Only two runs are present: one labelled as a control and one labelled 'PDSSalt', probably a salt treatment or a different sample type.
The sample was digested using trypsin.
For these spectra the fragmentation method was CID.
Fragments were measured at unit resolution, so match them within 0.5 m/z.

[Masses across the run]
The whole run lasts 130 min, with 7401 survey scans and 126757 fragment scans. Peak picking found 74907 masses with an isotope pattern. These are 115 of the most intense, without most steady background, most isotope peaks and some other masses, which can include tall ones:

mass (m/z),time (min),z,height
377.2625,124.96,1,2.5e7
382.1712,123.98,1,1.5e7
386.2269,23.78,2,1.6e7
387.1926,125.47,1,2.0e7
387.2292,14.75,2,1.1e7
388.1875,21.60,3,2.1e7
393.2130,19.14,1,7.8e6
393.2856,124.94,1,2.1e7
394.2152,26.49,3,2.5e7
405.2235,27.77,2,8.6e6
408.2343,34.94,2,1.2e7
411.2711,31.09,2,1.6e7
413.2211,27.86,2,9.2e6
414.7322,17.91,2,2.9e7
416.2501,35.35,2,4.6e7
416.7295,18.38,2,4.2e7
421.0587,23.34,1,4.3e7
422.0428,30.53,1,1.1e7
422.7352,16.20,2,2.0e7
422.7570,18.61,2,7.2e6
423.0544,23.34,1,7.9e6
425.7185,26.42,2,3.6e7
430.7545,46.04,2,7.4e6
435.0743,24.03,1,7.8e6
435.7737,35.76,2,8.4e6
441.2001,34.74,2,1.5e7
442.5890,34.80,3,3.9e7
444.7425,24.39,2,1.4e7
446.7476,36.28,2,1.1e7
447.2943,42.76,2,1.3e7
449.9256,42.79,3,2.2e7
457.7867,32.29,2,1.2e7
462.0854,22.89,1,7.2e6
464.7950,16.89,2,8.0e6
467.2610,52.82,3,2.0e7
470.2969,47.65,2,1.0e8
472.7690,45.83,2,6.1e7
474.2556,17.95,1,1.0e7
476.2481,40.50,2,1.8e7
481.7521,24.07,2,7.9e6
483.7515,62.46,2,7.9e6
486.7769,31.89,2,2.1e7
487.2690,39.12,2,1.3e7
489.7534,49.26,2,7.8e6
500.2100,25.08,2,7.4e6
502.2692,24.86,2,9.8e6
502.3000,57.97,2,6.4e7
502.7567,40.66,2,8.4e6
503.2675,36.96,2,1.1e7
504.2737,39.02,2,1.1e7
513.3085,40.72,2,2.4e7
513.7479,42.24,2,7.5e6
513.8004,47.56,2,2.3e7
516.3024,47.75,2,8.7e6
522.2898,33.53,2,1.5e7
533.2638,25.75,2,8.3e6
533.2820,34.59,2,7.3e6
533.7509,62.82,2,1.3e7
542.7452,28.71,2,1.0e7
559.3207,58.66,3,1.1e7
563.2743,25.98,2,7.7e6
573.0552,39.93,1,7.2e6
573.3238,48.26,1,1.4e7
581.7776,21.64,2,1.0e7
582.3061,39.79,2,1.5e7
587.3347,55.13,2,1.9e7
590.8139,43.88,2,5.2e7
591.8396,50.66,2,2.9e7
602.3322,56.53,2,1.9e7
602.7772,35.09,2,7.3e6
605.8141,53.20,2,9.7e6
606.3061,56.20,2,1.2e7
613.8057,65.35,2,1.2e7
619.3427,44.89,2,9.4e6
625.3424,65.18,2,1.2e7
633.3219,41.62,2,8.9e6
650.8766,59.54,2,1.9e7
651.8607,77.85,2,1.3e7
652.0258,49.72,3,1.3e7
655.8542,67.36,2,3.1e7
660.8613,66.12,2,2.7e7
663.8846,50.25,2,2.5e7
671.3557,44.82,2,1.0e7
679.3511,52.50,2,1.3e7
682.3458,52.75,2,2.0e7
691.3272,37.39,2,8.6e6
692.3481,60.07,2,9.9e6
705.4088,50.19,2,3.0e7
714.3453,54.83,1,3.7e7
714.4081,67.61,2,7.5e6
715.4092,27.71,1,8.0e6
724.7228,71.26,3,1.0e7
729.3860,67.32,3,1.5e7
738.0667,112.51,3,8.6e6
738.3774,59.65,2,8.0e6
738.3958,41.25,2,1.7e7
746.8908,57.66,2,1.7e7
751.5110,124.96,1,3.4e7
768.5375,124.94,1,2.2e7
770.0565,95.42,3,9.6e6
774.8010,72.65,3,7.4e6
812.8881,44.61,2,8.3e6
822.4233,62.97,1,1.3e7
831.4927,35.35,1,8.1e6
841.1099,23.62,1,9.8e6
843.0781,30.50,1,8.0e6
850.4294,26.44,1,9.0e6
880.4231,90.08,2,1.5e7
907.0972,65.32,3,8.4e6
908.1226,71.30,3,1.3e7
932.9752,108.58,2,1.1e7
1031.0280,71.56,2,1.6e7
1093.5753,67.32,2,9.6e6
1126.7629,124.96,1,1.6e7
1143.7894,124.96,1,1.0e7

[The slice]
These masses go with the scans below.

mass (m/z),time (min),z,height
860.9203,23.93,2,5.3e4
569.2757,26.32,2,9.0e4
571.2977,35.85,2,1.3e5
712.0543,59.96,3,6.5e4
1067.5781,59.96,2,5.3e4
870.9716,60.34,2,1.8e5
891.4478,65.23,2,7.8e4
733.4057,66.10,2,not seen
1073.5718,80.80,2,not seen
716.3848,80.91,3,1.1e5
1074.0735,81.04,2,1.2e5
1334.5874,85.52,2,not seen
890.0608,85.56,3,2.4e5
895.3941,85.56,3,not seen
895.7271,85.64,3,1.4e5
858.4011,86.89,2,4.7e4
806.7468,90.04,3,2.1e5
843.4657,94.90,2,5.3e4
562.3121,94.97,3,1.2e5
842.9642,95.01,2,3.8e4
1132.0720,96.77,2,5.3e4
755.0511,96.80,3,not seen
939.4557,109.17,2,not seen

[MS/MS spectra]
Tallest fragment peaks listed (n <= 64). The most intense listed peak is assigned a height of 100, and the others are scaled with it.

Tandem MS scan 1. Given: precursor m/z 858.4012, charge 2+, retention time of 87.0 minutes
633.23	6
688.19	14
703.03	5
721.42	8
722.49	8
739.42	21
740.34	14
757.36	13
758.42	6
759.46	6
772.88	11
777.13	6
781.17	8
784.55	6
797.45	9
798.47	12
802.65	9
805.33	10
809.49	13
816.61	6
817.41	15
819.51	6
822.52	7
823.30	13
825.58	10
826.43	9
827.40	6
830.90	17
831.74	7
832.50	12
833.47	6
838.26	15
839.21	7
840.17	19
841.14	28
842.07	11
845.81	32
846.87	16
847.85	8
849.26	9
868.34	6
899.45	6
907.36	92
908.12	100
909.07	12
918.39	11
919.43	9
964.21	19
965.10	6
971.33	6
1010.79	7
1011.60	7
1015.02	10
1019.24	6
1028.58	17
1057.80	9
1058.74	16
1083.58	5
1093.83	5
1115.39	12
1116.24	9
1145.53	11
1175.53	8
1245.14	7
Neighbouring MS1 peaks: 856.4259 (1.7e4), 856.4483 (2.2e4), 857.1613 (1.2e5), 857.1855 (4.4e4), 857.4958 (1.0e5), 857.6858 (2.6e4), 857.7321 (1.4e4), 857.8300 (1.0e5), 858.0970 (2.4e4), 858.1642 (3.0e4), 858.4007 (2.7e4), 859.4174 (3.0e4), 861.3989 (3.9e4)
Best match: SEILQNLTEFQFSC[Carbamidomethyl]
Posterior probability: 70%
Peak annotations: 688.19: y5; 798.47: b7; 817.41: y6; 899.45: b8; 918.39: y7; 1011.60: b9-NH3; 1028.58: b9; 1145.53: y9; 1175.53: b10

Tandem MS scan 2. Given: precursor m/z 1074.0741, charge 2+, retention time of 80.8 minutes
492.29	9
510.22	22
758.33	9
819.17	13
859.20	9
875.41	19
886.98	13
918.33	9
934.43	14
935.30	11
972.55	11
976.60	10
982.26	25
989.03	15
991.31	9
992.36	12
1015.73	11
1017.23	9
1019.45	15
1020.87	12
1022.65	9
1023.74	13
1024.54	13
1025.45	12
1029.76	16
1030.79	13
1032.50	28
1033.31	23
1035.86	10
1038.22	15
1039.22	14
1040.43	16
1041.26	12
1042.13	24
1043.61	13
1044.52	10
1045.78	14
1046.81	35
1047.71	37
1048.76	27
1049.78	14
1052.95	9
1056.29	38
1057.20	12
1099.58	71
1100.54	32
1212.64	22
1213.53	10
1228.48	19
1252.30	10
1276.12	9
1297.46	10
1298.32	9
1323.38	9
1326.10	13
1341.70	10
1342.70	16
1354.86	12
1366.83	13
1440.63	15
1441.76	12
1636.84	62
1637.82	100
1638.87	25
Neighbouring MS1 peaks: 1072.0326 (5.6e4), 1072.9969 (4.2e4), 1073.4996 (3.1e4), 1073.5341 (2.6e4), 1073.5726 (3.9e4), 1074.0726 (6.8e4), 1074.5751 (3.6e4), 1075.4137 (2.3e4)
Best match: SPPDIPVVEIPEDLAVNVSR via the M+1 peak
Posterior probability: 90%
Peak annotations: 492.29: b5-H2O; 510.22: b5; 758.33: y7; 819.17: y15++; 934.43: b9; 1047.71: b10; 1048.76: b10 13C; 1099.58: y10; 1100.54: y10 13C; 1212.64: y11; 1213.53: y11 13C; 1341.70: y12; 1440.63: y13; 1441.76: y13 13C; 1636.84: y15

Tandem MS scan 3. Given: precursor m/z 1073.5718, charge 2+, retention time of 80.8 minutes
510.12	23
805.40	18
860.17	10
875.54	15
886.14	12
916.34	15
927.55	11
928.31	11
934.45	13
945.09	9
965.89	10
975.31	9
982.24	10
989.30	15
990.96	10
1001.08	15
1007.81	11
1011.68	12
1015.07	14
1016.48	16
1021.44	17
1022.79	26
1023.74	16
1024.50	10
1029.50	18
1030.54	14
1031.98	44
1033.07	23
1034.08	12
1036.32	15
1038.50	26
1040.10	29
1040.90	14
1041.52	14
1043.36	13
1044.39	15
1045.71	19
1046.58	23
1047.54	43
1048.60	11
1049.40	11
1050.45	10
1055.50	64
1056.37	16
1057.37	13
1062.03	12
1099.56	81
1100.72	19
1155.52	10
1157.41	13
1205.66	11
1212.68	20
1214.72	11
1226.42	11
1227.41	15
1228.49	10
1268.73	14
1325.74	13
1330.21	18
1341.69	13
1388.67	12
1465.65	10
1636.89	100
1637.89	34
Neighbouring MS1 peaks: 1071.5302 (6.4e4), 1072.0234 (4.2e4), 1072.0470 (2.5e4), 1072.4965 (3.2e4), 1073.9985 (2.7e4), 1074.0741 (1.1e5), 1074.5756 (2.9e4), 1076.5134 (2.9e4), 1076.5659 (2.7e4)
Best match: SPPDIPVVEIPEDLAVNVSR
Posterior probability: 90%
Peak annotations: 510.12: b5; 805.40: b8; 875.54: y16++; 934.45: b9; 1029.50: b10-H2O; 1030.54: b10-H2O 13C; 1047.54: b10; 1048.60: b10 13C; 1099.56: y10; 1100.72: y10 13C; 1212.68: y11; 1341.69: y12; 1388.67: b13; 1636.89: y15; 1637.89: y15 13C

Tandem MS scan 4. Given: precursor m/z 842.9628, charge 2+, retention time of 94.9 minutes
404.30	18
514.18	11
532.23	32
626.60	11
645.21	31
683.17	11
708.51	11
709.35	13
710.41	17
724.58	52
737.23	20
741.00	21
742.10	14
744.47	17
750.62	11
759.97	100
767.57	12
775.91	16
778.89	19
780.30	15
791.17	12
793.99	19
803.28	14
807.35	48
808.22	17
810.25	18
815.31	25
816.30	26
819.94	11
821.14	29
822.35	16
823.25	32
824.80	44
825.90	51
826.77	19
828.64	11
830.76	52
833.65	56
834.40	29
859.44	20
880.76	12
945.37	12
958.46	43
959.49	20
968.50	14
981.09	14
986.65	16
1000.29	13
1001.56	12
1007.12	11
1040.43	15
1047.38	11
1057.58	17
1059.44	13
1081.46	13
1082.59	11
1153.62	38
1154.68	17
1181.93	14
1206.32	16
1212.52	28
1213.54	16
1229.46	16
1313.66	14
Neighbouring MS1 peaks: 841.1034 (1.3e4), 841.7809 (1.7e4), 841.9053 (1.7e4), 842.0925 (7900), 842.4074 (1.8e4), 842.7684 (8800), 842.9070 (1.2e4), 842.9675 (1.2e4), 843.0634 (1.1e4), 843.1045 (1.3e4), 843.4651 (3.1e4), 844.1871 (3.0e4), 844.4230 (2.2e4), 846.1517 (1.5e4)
Best match: DNLIATVVDVLQTQR
Posterior probability: 99%
Peak annotations: 404.30: y3; 532.23: y4; 645.21: y5; 709.35: b7-H2O; 710.41: b7-NH3; 744.47: y6; 833.65: parent-H2O++; 859.44: y7; 958.46: y8; 959.49: y8 13C; 1057.58: y9; 1153.62: b11; 1154.68: b11 13C

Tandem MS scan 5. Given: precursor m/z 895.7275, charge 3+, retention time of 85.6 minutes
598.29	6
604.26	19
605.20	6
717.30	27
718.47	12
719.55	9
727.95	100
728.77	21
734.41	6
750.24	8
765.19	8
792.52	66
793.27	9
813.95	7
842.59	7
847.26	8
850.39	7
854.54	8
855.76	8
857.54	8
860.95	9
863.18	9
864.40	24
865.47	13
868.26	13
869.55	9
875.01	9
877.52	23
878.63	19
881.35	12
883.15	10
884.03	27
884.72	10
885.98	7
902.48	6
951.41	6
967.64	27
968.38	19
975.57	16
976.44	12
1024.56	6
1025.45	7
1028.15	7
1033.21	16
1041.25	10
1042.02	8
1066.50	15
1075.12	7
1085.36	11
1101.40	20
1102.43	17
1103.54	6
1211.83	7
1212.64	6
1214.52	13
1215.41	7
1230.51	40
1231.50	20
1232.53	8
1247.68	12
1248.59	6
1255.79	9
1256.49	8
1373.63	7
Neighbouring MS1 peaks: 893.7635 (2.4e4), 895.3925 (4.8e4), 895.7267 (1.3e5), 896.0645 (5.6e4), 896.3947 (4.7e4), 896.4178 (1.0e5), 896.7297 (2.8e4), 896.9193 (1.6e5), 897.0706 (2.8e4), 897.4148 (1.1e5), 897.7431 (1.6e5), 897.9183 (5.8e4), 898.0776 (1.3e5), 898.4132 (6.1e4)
Best match: IGMAFDVM[Oxidation]GYEPYQDSFLDDQAR via the M+1 peak
Posterior probability: 60%
Could also be: IGM[Oxidation]AFDVMGYEPYQDSFLDDQAR via the M+1 peak, probability 30%
Peak annotations, assuming the first: 604.26: y5; 605.20: y5 13C; 717.30: y6; 718.47: y6 13C; 727.95: y12++; 734.41: b7; 792.52: y13++; 864.40: y7; 865.47: y7 13C; 881.35: b8; 951.41: y8; 1025.45: y17++; 1041.25: b18++; 1066.50: y9; 1101.40: b10; 1102.43: b10 13C; 1230.51: b11; 1231.50: b11 13C; 1255.79: b22++

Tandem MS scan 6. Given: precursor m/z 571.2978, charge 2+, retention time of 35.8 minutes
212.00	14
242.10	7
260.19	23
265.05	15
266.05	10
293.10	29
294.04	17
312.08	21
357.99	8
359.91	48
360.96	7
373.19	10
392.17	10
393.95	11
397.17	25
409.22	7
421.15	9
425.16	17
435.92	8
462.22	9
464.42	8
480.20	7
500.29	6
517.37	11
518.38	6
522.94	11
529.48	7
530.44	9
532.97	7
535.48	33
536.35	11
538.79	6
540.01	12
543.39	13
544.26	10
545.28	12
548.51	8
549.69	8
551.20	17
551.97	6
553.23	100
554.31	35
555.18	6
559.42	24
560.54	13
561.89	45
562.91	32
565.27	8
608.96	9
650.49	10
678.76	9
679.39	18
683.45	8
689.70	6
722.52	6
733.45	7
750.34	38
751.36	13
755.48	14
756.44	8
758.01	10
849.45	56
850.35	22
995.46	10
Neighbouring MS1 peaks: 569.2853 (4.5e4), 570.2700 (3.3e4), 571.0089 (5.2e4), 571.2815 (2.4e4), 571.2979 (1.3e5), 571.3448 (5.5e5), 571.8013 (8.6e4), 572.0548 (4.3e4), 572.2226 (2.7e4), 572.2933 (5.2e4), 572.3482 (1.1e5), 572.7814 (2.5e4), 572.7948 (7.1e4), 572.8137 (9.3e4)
Best match: YEVAQAAYVK
Posterior probability: 99%
Peak annotations: 265.05: a2; 293.10: b2; 392.17: b3; 409.22: y3; 462.22: y4-H2O; 480.20: y4; 551.20: y5; 561.89: parent-H2O++; 679.39: y6; 750.34: y7; 751.36: y7 13C; 849.45: y8; 850.35: y8 13C; 995.46: b9

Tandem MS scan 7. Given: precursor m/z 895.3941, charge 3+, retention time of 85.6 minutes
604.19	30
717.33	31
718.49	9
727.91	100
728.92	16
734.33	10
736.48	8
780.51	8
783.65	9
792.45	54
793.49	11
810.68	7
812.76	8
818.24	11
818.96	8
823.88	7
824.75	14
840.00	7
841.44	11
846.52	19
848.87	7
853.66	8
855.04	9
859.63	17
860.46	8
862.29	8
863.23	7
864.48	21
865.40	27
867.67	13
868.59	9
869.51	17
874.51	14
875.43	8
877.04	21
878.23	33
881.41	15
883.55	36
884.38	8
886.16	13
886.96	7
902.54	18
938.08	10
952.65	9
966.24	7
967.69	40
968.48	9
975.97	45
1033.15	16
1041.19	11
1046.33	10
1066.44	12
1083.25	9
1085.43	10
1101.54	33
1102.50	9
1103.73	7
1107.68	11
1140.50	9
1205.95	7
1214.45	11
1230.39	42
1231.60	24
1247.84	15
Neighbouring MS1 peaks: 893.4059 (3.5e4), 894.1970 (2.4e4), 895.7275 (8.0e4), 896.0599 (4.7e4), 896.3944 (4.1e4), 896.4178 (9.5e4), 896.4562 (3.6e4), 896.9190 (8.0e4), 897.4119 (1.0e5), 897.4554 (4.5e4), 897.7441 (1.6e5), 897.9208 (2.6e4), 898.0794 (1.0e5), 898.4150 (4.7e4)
Best match: IGMAFDVM[Oxidation]GYEPYQDSFLDDQAR
Posterior probability: 75%
Could also be: IGM[Oxidation]AFDVMGYEPYQDSFLDDQAR, probability 15%
Peak annotations, assuming the first: 604.19: y5; 717.33: y6; 718.49: y6 13C; 727.91: y12++; 734.33: b7; 792.45: y13++; 864.48: y7; 867.67: b15++; 881.41: b8; 902.54: y15++; 975.97: y16++; 1041.19: b18++; 1066.44: y9; 1083.25: y18++; 1101.54: b10; 1102.50: b10 13C; 1230.39: b11

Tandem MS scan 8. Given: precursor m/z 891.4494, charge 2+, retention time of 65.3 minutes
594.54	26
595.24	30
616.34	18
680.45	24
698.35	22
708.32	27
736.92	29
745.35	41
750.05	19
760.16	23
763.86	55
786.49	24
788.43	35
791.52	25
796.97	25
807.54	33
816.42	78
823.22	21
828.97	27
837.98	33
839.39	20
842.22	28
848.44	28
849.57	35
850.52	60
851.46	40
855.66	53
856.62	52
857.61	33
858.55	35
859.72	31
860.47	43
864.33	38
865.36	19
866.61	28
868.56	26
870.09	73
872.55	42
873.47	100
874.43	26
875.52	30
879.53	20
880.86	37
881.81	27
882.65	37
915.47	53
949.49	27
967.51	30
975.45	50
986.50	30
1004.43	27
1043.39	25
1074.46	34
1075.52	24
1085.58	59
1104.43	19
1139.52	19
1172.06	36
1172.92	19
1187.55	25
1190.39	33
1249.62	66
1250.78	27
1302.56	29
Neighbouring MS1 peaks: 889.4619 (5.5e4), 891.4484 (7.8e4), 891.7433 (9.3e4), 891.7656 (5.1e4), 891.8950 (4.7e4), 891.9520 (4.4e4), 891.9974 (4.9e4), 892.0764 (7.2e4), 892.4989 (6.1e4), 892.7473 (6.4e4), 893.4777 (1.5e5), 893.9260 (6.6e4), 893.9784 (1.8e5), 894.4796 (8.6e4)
Best match: [Gln->pyro-Glu]-QVVGLDLVDDESKPER
Posterior probability: 99%
Peak annotations: 594.54: y10++; 595.24: b6; 616.34: y5; 680.45: a7; 708.32: b7; 736.92: y13++; 745.35: y6; 786.49: y14++; 807.54: b8; 860.47: y7; 882.65: parent-H2O++; 975.45: y8; 1074.46: y9; 1075.52: y9 13C; 1187.55: y10; 1302.56: y11

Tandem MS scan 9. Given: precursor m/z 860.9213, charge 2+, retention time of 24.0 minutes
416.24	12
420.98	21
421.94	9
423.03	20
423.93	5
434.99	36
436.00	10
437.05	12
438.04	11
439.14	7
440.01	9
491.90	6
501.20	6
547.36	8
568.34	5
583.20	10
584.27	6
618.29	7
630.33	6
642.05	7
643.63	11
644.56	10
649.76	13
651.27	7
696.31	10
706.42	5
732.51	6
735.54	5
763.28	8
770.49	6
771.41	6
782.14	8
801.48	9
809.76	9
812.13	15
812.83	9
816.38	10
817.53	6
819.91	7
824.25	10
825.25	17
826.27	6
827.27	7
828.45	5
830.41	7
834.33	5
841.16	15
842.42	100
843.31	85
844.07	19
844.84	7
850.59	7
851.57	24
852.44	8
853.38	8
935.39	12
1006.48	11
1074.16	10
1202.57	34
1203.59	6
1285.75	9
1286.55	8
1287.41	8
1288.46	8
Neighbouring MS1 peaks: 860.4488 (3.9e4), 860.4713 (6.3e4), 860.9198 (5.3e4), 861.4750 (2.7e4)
Best match: SAATSTPVAGSGSGSVQEK
Posterior probability: 90%
Peak annotations: 501.20: b6-H2O; 630.33: y6-NH3; 696.31: y15++; 782.14: y17++; 935.39: y10; 1006.48: y11; 1202.57: y13; 1203.59: y13 13C

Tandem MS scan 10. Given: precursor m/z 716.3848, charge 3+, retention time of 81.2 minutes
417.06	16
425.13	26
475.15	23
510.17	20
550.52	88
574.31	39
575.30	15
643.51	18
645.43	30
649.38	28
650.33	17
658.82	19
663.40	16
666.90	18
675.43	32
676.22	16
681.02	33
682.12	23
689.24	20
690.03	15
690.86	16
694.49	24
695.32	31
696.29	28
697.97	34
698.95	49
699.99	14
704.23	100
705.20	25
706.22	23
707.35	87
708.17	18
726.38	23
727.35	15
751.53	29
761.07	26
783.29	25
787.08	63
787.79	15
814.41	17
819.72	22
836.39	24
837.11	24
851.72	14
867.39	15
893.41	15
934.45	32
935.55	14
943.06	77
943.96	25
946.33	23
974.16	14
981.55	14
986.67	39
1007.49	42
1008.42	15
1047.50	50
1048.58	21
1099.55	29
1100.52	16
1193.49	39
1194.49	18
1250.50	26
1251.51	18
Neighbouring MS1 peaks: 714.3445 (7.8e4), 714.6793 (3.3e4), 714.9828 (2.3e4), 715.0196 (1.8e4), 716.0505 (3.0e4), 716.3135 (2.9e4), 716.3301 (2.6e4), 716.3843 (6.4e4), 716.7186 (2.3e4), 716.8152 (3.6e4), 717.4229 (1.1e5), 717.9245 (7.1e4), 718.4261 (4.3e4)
Best match: SPPDIPVVEIPEDLAVNVSR via the M+1 peak
Posterior probability: 90%
Peak annotations: 475.15: y4; 510.17: b5; 550.52: y10++; 574.31: y5; 575.30: y5 13C; 645.43: y6; 695.32: b13++; 751.53: b14++; 787.08: b15++; 836.39: b16++; 893.41: b17++; 934.45: b9; 935.55: b9 13C; 943.06: b18++; 981.55: y18++; 986.67: b19++; 1047.50: b10; 1048.58: b10 13C; 1099.55: y10; 1100.52: y10 13C

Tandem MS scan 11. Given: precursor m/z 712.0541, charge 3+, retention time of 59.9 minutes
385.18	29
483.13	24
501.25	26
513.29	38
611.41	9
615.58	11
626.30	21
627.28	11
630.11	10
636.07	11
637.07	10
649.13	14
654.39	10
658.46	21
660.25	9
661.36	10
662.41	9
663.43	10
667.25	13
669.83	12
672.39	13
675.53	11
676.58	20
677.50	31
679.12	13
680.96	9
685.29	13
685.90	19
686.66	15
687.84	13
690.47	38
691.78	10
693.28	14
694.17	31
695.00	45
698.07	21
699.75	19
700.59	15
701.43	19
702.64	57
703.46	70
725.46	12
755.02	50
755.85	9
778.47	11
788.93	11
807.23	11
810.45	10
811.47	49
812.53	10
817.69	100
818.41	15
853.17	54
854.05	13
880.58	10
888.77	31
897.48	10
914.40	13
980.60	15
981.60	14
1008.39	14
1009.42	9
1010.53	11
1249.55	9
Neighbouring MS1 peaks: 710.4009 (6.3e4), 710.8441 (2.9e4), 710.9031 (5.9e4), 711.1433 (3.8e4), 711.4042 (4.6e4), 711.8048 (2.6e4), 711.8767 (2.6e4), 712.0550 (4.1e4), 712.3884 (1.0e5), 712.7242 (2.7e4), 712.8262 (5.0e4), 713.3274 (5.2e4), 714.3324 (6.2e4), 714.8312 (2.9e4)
Best match: ATSVAAPAAPSGAEEVVLQPIR
Posterior probability: 99%
Peak annotations: 385.18: y3; 501.25: b6; 513.29: y4; 626.30: y5; 627.28: y5 13C; 698.07: y13++; 725.46: y6; 755.02: b17++; 811.47: b18++; 817.69: y16++; 853.17: y17++; 888.77: y18++; 980.60: b21++

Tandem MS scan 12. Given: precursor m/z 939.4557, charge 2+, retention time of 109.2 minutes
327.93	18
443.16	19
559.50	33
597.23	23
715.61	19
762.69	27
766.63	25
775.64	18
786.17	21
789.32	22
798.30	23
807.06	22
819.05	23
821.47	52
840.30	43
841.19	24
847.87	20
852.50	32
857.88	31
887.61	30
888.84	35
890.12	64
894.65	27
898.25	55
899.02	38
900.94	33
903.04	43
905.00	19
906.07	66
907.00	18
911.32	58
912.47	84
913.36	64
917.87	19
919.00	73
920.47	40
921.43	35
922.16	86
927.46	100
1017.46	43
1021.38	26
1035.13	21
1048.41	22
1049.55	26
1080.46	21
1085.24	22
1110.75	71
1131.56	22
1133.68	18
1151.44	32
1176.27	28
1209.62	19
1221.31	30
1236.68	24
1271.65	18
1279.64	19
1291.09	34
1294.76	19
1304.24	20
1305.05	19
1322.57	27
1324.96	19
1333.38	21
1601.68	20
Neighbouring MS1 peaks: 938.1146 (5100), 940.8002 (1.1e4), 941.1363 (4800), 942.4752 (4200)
Best match: unknown

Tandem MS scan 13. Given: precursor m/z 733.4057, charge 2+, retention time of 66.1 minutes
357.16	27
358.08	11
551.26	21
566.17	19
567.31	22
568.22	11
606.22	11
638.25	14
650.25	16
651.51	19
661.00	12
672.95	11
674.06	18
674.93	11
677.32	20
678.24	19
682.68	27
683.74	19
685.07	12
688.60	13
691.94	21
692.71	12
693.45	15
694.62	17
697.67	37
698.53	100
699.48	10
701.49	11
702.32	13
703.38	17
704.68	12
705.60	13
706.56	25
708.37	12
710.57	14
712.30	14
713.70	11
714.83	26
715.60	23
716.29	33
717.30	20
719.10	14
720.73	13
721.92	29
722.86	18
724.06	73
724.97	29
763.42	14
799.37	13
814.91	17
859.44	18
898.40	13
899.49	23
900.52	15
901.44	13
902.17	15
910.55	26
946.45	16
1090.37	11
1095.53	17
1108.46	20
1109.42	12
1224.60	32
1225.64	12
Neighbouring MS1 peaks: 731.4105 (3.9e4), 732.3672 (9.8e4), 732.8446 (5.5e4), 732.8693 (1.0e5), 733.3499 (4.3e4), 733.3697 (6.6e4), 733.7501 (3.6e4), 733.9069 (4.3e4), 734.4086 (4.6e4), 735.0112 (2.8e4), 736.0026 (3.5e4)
Best match: LQENAFIVGAYLK
Posterior probability: 99%
Peak annotations: 551.26: y5; 650.25: y6; 703.38: b6; 724.06: parent-H2O++; 763.42: y7; 799.37: b7-NH3; 898.40: b8-NH3; 910.55: y8; 1095.53: y10; 1224.60: y11; 1225.64: y11 13C

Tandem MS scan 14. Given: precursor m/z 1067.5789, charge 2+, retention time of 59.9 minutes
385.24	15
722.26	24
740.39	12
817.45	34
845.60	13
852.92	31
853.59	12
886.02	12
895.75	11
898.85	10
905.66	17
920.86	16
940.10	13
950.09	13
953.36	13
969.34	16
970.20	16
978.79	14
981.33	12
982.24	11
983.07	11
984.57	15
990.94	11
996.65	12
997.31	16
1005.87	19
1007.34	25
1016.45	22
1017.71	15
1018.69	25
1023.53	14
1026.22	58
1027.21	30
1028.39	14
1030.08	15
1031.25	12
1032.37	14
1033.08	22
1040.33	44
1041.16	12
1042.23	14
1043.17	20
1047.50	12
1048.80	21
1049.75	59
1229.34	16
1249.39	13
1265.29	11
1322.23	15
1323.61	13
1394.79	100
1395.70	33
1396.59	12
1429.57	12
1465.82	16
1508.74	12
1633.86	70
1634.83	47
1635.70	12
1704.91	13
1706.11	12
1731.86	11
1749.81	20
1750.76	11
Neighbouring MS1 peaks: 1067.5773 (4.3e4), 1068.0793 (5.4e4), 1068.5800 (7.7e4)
The same neutral mass as scan 11, at another charge and at about the same time. Shared peaks include that scan's y3, y16++ and y17++.
Best match: ATSVAAPAAPSGAEEVVLQPIR
Posterior probability: 90%
Peak annotations: 385.24: y3; 722.26: b9-H2O; 740.39: b9; 817.45: y16++; 852.92: y17++; 953.36: y8 or a12; 981.33: b12 or y20++; 1032.37: y21++; 1394.79: y13; 1395.70: y13 13C; 1465.82: y14; 1508.74: b17; 1633.86: y16; 1634.83: y16 13C; 1704.91: y17; 1731.86: b19-H2O; 1749.81: b19; 1750.76: b19 13C

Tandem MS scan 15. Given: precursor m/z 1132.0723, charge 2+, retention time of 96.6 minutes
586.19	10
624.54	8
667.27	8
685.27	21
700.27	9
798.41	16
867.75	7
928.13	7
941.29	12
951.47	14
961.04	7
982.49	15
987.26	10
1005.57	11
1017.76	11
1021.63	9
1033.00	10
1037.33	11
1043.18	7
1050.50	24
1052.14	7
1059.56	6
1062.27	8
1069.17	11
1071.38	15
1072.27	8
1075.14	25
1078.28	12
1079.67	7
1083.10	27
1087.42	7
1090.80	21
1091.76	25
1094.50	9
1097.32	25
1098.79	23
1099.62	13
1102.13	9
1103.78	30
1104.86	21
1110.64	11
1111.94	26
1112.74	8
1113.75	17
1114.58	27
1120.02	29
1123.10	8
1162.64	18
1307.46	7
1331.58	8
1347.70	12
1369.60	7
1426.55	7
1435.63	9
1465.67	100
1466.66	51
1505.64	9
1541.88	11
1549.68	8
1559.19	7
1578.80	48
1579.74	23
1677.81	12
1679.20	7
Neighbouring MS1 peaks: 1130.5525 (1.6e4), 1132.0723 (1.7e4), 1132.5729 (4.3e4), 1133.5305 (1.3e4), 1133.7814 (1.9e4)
Best match: DEDLLVLPTDAVLFEDPSFK
Posterior probability: 90%
Peak annotations: 586.19: b5; 667.27: b6-H2O; 685.27: b6; 798.41: b7; 982.49: y8; 1123.10: parent-H2O++; 1465.67: y13; 1466.66: y13 13C; 1541.88: b14; 1578.80: y14; 1579.74: y14 13C; 1677.81: y15

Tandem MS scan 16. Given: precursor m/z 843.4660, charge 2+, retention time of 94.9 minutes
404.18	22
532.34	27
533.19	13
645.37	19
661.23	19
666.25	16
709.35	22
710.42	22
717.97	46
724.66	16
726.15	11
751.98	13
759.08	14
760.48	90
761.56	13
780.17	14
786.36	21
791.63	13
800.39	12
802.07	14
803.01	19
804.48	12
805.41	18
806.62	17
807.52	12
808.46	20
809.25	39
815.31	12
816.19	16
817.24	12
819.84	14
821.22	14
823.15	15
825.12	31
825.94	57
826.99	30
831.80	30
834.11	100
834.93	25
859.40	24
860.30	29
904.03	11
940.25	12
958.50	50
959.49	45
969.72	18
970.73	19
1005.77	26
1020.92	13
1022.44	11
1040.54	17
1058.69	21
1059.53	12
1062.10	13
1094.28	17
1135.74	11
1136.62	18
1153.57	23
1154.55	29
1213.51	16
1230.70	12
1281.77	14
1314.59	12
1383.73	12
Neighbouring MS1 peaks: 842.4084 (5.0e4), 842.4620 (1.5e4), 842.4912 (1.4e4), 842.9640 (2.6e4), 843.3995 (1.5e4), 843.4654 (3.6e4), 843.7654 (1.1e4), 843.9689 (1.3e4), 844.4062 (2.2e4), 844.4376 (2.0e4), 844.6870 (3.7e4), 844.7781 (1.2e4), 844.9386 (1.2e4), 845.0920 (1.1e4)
Best match: DNLIATVVDVLQTQR via the M+1 peak
Posterior probability: 85%
Peak annotations: 404.18: y3; 532.34: y4; 533.19: y4 13C; 645.37: y5; 709.35: b7-H2O; 710.42: b7-NH3; 808.46: b8-H2O; 834.11: parent-H2O++; 859.40: y7; 958.50: y8; 1022.44: b10-H2O; 1040.54: b10; 1136.62: b11-NH3; 1153.57: b11; 1281.77: b12

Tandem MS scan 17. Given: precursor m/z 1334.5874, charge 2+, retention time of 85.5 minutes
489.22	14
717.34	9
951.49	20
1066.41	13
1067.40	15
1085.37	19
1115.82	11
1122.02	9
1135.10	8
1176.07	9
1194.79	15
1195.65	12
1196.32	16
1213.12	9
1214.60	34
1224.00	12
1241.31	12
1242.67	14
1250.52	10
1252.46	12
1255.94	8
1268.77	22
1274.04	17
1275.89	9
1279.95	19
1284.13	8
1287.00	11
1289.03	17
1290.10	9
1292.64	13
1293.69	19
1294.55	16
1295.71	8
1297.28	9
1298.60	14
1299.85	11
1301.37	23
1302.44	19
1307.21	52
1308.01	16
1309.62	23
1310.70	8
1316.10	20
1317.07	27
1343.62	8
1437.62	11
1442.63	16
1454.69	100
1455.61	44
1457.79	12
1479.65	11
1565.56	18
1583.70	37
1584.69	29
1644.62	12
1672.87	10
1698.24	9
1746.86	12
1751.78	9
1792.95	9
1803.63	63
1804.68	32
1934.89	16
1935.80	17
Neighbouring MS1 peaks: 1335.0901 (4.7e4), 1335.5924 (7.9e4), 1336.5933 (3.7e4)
Best match: IGMAFDVMGYEPYQDSFLDDQAR
Posterior probability: 99%
Peak annotations: 489.22: y4; 717.34: y6; 951.49: y8; 1066.41: y9; 1067.40: b10-H2O; 1085.37: b10; 1194.79: y10; 1195.65: y10 13C; 1214.60: b11; 1293.69: b12-H2O; 1294.55: b12-H2O 13C; 1437.62: y12-NH3; 1454.69: y12; 1455.61: y12 13C; 1583.70: y13; 1746.86: y14; 1803.63: y15; 1934.89: y16; 1935.80: y16 13C

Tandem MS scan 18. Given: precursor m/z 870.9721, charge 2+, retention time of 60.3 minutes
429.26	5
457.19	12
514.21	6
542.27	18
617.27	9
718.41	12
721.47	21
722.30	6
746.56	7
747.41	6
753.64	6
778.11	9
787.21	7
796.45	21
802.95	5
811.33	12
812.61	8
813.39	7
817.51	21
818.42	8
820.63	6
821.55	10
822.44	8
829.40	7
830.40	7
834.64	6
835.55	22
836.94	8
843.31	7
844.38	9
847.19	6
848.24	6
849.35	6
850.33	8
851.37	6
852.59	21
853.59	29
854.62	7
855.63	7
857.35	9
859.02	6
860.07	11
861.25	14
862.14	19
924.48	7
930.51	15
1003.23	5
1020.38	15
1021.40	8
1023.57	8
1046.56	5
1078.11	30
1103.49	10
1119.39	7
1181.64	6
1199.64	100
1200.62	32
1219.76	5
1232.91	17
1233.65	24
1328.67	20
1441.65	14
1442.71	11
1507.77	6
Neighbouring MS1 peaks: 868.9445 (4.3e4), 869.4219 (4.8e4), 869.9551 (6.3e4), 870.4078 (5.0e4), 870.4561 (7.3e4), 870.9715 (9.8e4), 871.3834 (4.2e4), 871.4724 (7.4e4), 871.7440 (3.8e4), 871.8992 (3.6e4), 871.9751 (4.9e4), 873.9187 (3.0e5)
Best match: LADIEPTAIVNEQISK
Posterior probability: 90%
Peak annotations: 514.21: a5; 542.27: b5; 718.41: y6; 721.47: y13++; 811.33: b8; 817.51: y7; 818.42: y7 13C; 862.14: parent-H2O++; 924.48: b9; 930.51: y8; 1023.57: b10; 1181.64: y11-H2O; 1199.64: y11; 1200.62: y11 13C; 1328.67: y12; 1441.65: y13; 1442.71: y13 13C; 1507.77: b14

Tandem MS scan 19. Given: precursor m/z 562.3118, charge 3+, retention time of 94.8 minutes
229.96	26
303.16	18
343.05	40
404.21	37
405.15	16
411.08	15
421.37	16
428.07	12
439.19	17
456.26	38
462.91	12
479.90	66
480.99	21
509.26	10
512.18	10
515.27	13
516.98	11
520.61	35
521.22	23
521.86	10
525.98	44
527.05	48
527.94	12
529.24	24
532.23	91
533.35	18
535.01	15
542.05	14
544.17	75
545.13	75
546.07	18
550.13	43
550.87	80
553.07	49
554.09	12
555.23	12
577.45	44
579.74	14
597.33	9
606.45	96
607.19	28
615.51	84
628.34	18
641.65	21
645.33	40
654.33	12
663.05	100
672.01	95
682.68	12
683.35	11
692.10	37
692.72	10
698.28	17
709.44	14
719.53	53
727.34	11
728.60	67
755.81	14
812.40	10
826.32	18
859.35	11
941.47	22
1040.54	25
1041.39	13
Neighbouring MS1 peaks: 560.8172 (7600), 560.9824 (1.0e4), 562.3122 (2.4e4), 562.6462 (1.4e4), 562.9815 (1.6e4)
Same neutral mass as scan 4, in a different charge state and at about the same time. Shared peaks include scan 4's y3, y4, y5 and y7.
Best match: DNLIATVVDVLQTQR
Posterior probability: 99%
Peak annotations: 229.96: b2; 303.16: y2; 343.05: b3; 404.21: y3; 421.37: y7-H2O++; 439.19: b4-NH3; 456.26: b4; 479.90: y8++; 509.26: b5-H2O; 520.61: b10++; 529.24: y9++; 532.23: y4; 533.35: y4 13C; 577.45: b11++; 579.74: y10++; 615.51: y11++; 628.34: b6 or y5-NH3; 641.65: b12++; 645.33: y5; 672.01: y12++; 692.10: b13++; 727.34: b7; 728.60: y13++; 755.81: b14++; 859.35: y7; 941.47: b9; 1040.54: b10; 1041.39: b10 13C

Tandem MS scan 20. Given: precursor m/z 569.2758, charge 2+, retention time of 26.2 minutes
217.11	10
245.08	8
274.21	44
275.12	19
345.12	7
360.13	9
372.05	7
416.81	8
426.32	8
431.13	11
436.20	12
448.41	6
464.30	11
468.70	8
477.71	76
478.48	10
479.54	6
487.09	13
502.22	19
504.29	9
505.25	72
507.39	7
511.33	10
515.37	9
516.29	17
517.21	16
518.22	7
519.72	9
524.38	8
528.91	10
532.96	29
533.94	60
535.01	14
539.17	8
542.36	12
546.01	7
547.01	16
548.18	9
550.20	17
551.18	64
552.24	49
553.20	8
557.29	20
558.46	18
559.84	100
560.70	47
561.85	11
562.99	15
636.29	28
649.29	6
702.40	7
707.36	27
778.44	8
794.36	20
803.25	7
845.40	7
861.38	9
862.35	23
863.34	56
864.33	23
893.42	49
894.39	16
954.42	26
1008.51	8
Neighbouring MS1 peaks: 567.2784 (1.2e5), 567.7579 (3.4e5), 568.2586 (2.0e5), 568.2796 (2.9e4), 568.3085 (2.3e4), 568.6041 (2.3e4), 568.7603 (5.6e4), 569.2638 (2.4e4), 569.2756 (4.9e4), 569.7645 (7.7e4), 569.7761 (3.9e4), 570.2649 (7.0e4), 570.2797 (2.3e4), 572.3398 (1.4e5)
Best match: MLDAAAETTSK
Posterior probability: 99%
Peak annotations: 217.11: a2 or y2-NH3; 245.08: b2; 345.12: y7-H2O++; 360.13: b3; 431.13: b4; 436.20: y4; 502.22: b5; 559.84: parent-H2O++; 636.29: y6; 702.40: b7; 707.36: y7; 778.44: y8; 803.25: b8; 893.42: y9; 894.39: y9 13C

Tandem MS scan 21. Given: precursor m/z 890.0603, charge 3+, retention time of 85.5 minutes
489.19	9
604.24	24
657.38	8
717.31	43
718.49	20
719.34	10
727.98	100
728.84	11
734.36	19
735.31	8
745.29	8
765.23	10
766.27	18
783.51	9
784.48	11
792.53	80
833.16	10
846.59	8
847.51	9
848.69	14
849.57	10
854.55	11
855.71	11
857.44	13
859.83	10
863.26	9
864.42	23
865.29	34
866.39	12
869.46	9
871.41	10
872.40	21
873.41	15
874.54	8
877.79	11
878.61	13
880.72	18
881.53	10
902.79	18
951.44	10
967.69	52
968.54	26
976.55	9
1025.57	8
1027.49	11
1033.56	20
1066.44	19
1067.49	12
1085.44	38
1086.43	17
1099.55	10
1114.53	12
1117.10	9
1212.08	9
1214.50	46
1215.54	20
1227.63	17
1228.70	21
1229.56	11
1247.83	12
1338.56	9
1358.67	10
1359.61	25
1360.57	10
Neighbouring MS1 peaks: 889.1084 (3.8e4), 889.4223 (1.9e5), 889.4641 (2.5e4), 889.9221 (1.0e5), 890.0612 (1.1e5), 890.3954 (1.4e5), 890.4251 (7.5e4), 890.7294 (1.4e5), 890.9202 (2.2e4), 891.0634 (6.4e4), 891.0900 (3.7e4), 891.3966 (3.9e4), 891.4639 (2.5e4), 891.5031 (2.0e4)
Same neutral mass as scan 17, in a different charge state and at about the same time. The peaks in common include scan 17's b10, b11, y4, y6, y8 and y9.
Best match: IGMAFDVMGYEPYQDSFLDDQAR
Posterior probability: 99%
Peak annotations: 489.19: y4; 604.24: y5; 717.31: y6; 718.49: y6 13C; 727.98: y12++; 734.36: b7; 735.31: b7 13C; 792.53: y13++; 859.83: b15++; 864.42: y7; 865.29: b8; 866.39: b8 13C; 902.79: b16++ or y15++; 951.44: y8; 967.69: y16++ or b17-H2O++; 976.55: b17++; 1066.44: y9; 1085.44: b10; 1086.43: b10 13C; 1212.08: b21++; 1214.50: b11; 1215.54: b11 13C

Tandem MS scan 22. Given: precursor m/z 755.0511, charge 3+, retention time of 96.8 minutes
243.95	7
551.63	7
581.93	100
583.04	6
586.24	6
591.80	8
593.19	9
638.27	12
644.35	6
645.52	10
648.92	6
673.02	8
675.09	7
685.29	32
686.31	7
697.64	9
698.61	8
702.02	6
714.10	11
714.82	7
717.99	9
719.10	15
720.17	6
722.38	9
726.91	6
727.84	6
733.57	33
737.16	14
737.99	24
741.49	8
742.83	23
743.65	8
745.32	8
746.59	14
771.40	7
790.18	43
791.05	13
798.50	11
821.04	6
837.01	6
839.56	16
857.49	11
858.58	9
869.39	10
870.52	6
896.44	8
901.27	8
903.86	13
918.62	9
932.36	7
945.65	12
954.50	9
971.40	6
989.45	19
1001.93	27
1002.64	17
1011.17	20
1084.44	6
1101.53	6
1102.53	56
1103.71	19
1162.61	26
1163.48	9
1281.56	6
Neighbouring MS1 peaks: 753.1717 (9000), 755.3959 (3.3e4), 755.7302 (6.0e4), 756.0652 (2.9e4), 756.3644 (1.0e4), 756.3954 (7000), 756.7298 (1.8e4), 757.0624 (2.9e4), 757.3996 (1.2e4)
Best match: DEDLLVLPTDAVLFEDPSFK
Posterior probability: 90%
Peak annotations: 586.24: b5; 591.80: b11++; 593.19: y5; 685.29: b6 or y12++; 722.38: y6; 733.57: y13++; 771.40: b14++; 790.18: y14++; 798.50: b7; 839.56: y15++; 869.39: y7; 870.52: y7 13C; 1281.56: b12

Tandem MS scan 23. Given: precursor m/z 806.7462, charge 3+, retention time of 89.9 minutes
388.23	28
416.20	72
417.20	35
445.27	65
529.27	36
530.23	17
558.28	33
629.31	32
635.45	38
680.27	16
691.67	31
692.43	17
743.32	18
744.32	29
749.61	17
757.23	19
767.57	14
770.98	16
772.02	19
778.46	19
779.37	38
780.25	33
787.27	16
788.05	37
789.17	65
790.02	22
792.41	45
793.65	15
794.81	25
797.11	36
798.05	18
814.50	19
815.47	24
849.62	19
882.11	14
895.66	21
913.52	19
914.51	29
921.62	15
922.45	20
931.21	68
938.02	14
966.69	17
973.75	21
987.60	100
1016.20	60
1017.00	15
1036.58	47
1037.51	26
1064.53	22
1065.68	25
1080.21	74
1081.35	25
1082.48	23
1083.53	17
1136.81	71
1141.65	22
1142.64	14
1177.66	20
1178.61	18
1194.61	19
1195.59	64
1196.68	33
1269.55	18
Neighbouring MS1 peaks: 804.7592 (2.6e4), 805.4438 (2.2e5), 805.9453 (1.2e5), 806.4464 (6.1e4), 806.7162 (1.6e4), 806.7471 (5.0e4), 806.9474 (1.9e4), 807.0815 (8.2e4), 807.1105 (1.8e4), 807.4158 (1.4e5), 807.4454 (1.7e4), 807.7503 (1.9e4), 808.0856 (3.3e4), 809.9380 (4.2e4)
Best match: KGYEVIYMVDAIDEYAIGQLK
Posterior probability: 65%
Could also be: KGYEVLYMVDAIDEYAIGQLK, probability 30%
Peak annotations, assuming the first: 388.23: y3; 445.27: y4; 558.28: y5; 629.31: y6; 635.45: b11++; 691.67: b12++; 749.61: b13++; 792.41: y7; 895.66: b15++; 921.62: y16++; 931.21: b16++; 987.60: b17++; 1016.20: b18++; 1036.58: y9; 1037.51: y9 13C; 1080.21: b19++; 1136.81: b20++; 1269.55: b11

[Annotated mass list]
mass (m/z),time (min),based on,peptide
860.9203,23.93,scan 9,SAATSTPVAGSGSGSVQEK
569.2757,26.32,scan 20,MLDAAAETTSK
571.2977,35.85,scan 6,YEVAQAAYVK
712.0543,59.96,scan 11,ATSVAAPAAPSGAEEVVLQPIR
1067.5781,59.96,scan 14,ATSVAAPAAPSGAEEVVLQPIR
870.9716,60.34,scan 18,LADIEPTAIVNEQISK
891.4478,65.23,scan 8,[Gln->pyro-Glu]-QVVGLDLVDDESKPER
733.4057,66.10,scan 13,LQENAFIVGAYLK
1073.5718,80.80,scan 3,SPPDIPVVEIPEDLAVNVSR
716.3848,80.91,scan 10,SPPDIPVVEIPEDLAVNVSR via the M+1 peak
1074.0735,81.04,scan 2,SPPDIPVVEIPEDLAVNVSR via the M+1 peak
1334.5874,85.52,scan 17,IGMAFDVMGYEPYQDSFLDDQAR
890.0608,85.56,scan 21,IGMAFDVMGYEPYQDSFLDDQAR
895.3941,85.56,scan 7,IGMAFDVM[Oxidation]GYEPYQDSFLDDQAR (site uncertain)
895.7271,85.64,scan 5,IGMAFDVM[Oxidation]GYEPYQDSFLDDQAR via the M+1 peak (site uncertain)
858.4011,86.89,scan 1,SEILQNLTEFQFSC[Carbamidomethyl] (uncertain)
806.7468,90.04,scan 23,KGYEVIYMVDAIDEYAIGQLK (I or L uncertain)
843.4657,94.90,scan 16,DNLIATVVDVLQTQR via the M+1 peak
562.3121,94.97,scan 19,DNLIATVVDVLQTQR
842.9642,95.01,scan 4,DNLIATVVDVLQTQR
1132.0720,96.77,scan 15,DEDLLVLPTDAVLFEDPSFK
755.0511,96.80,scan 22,DEDLLVLPTDAVLFEDPSFK
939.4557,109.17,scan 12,not assigned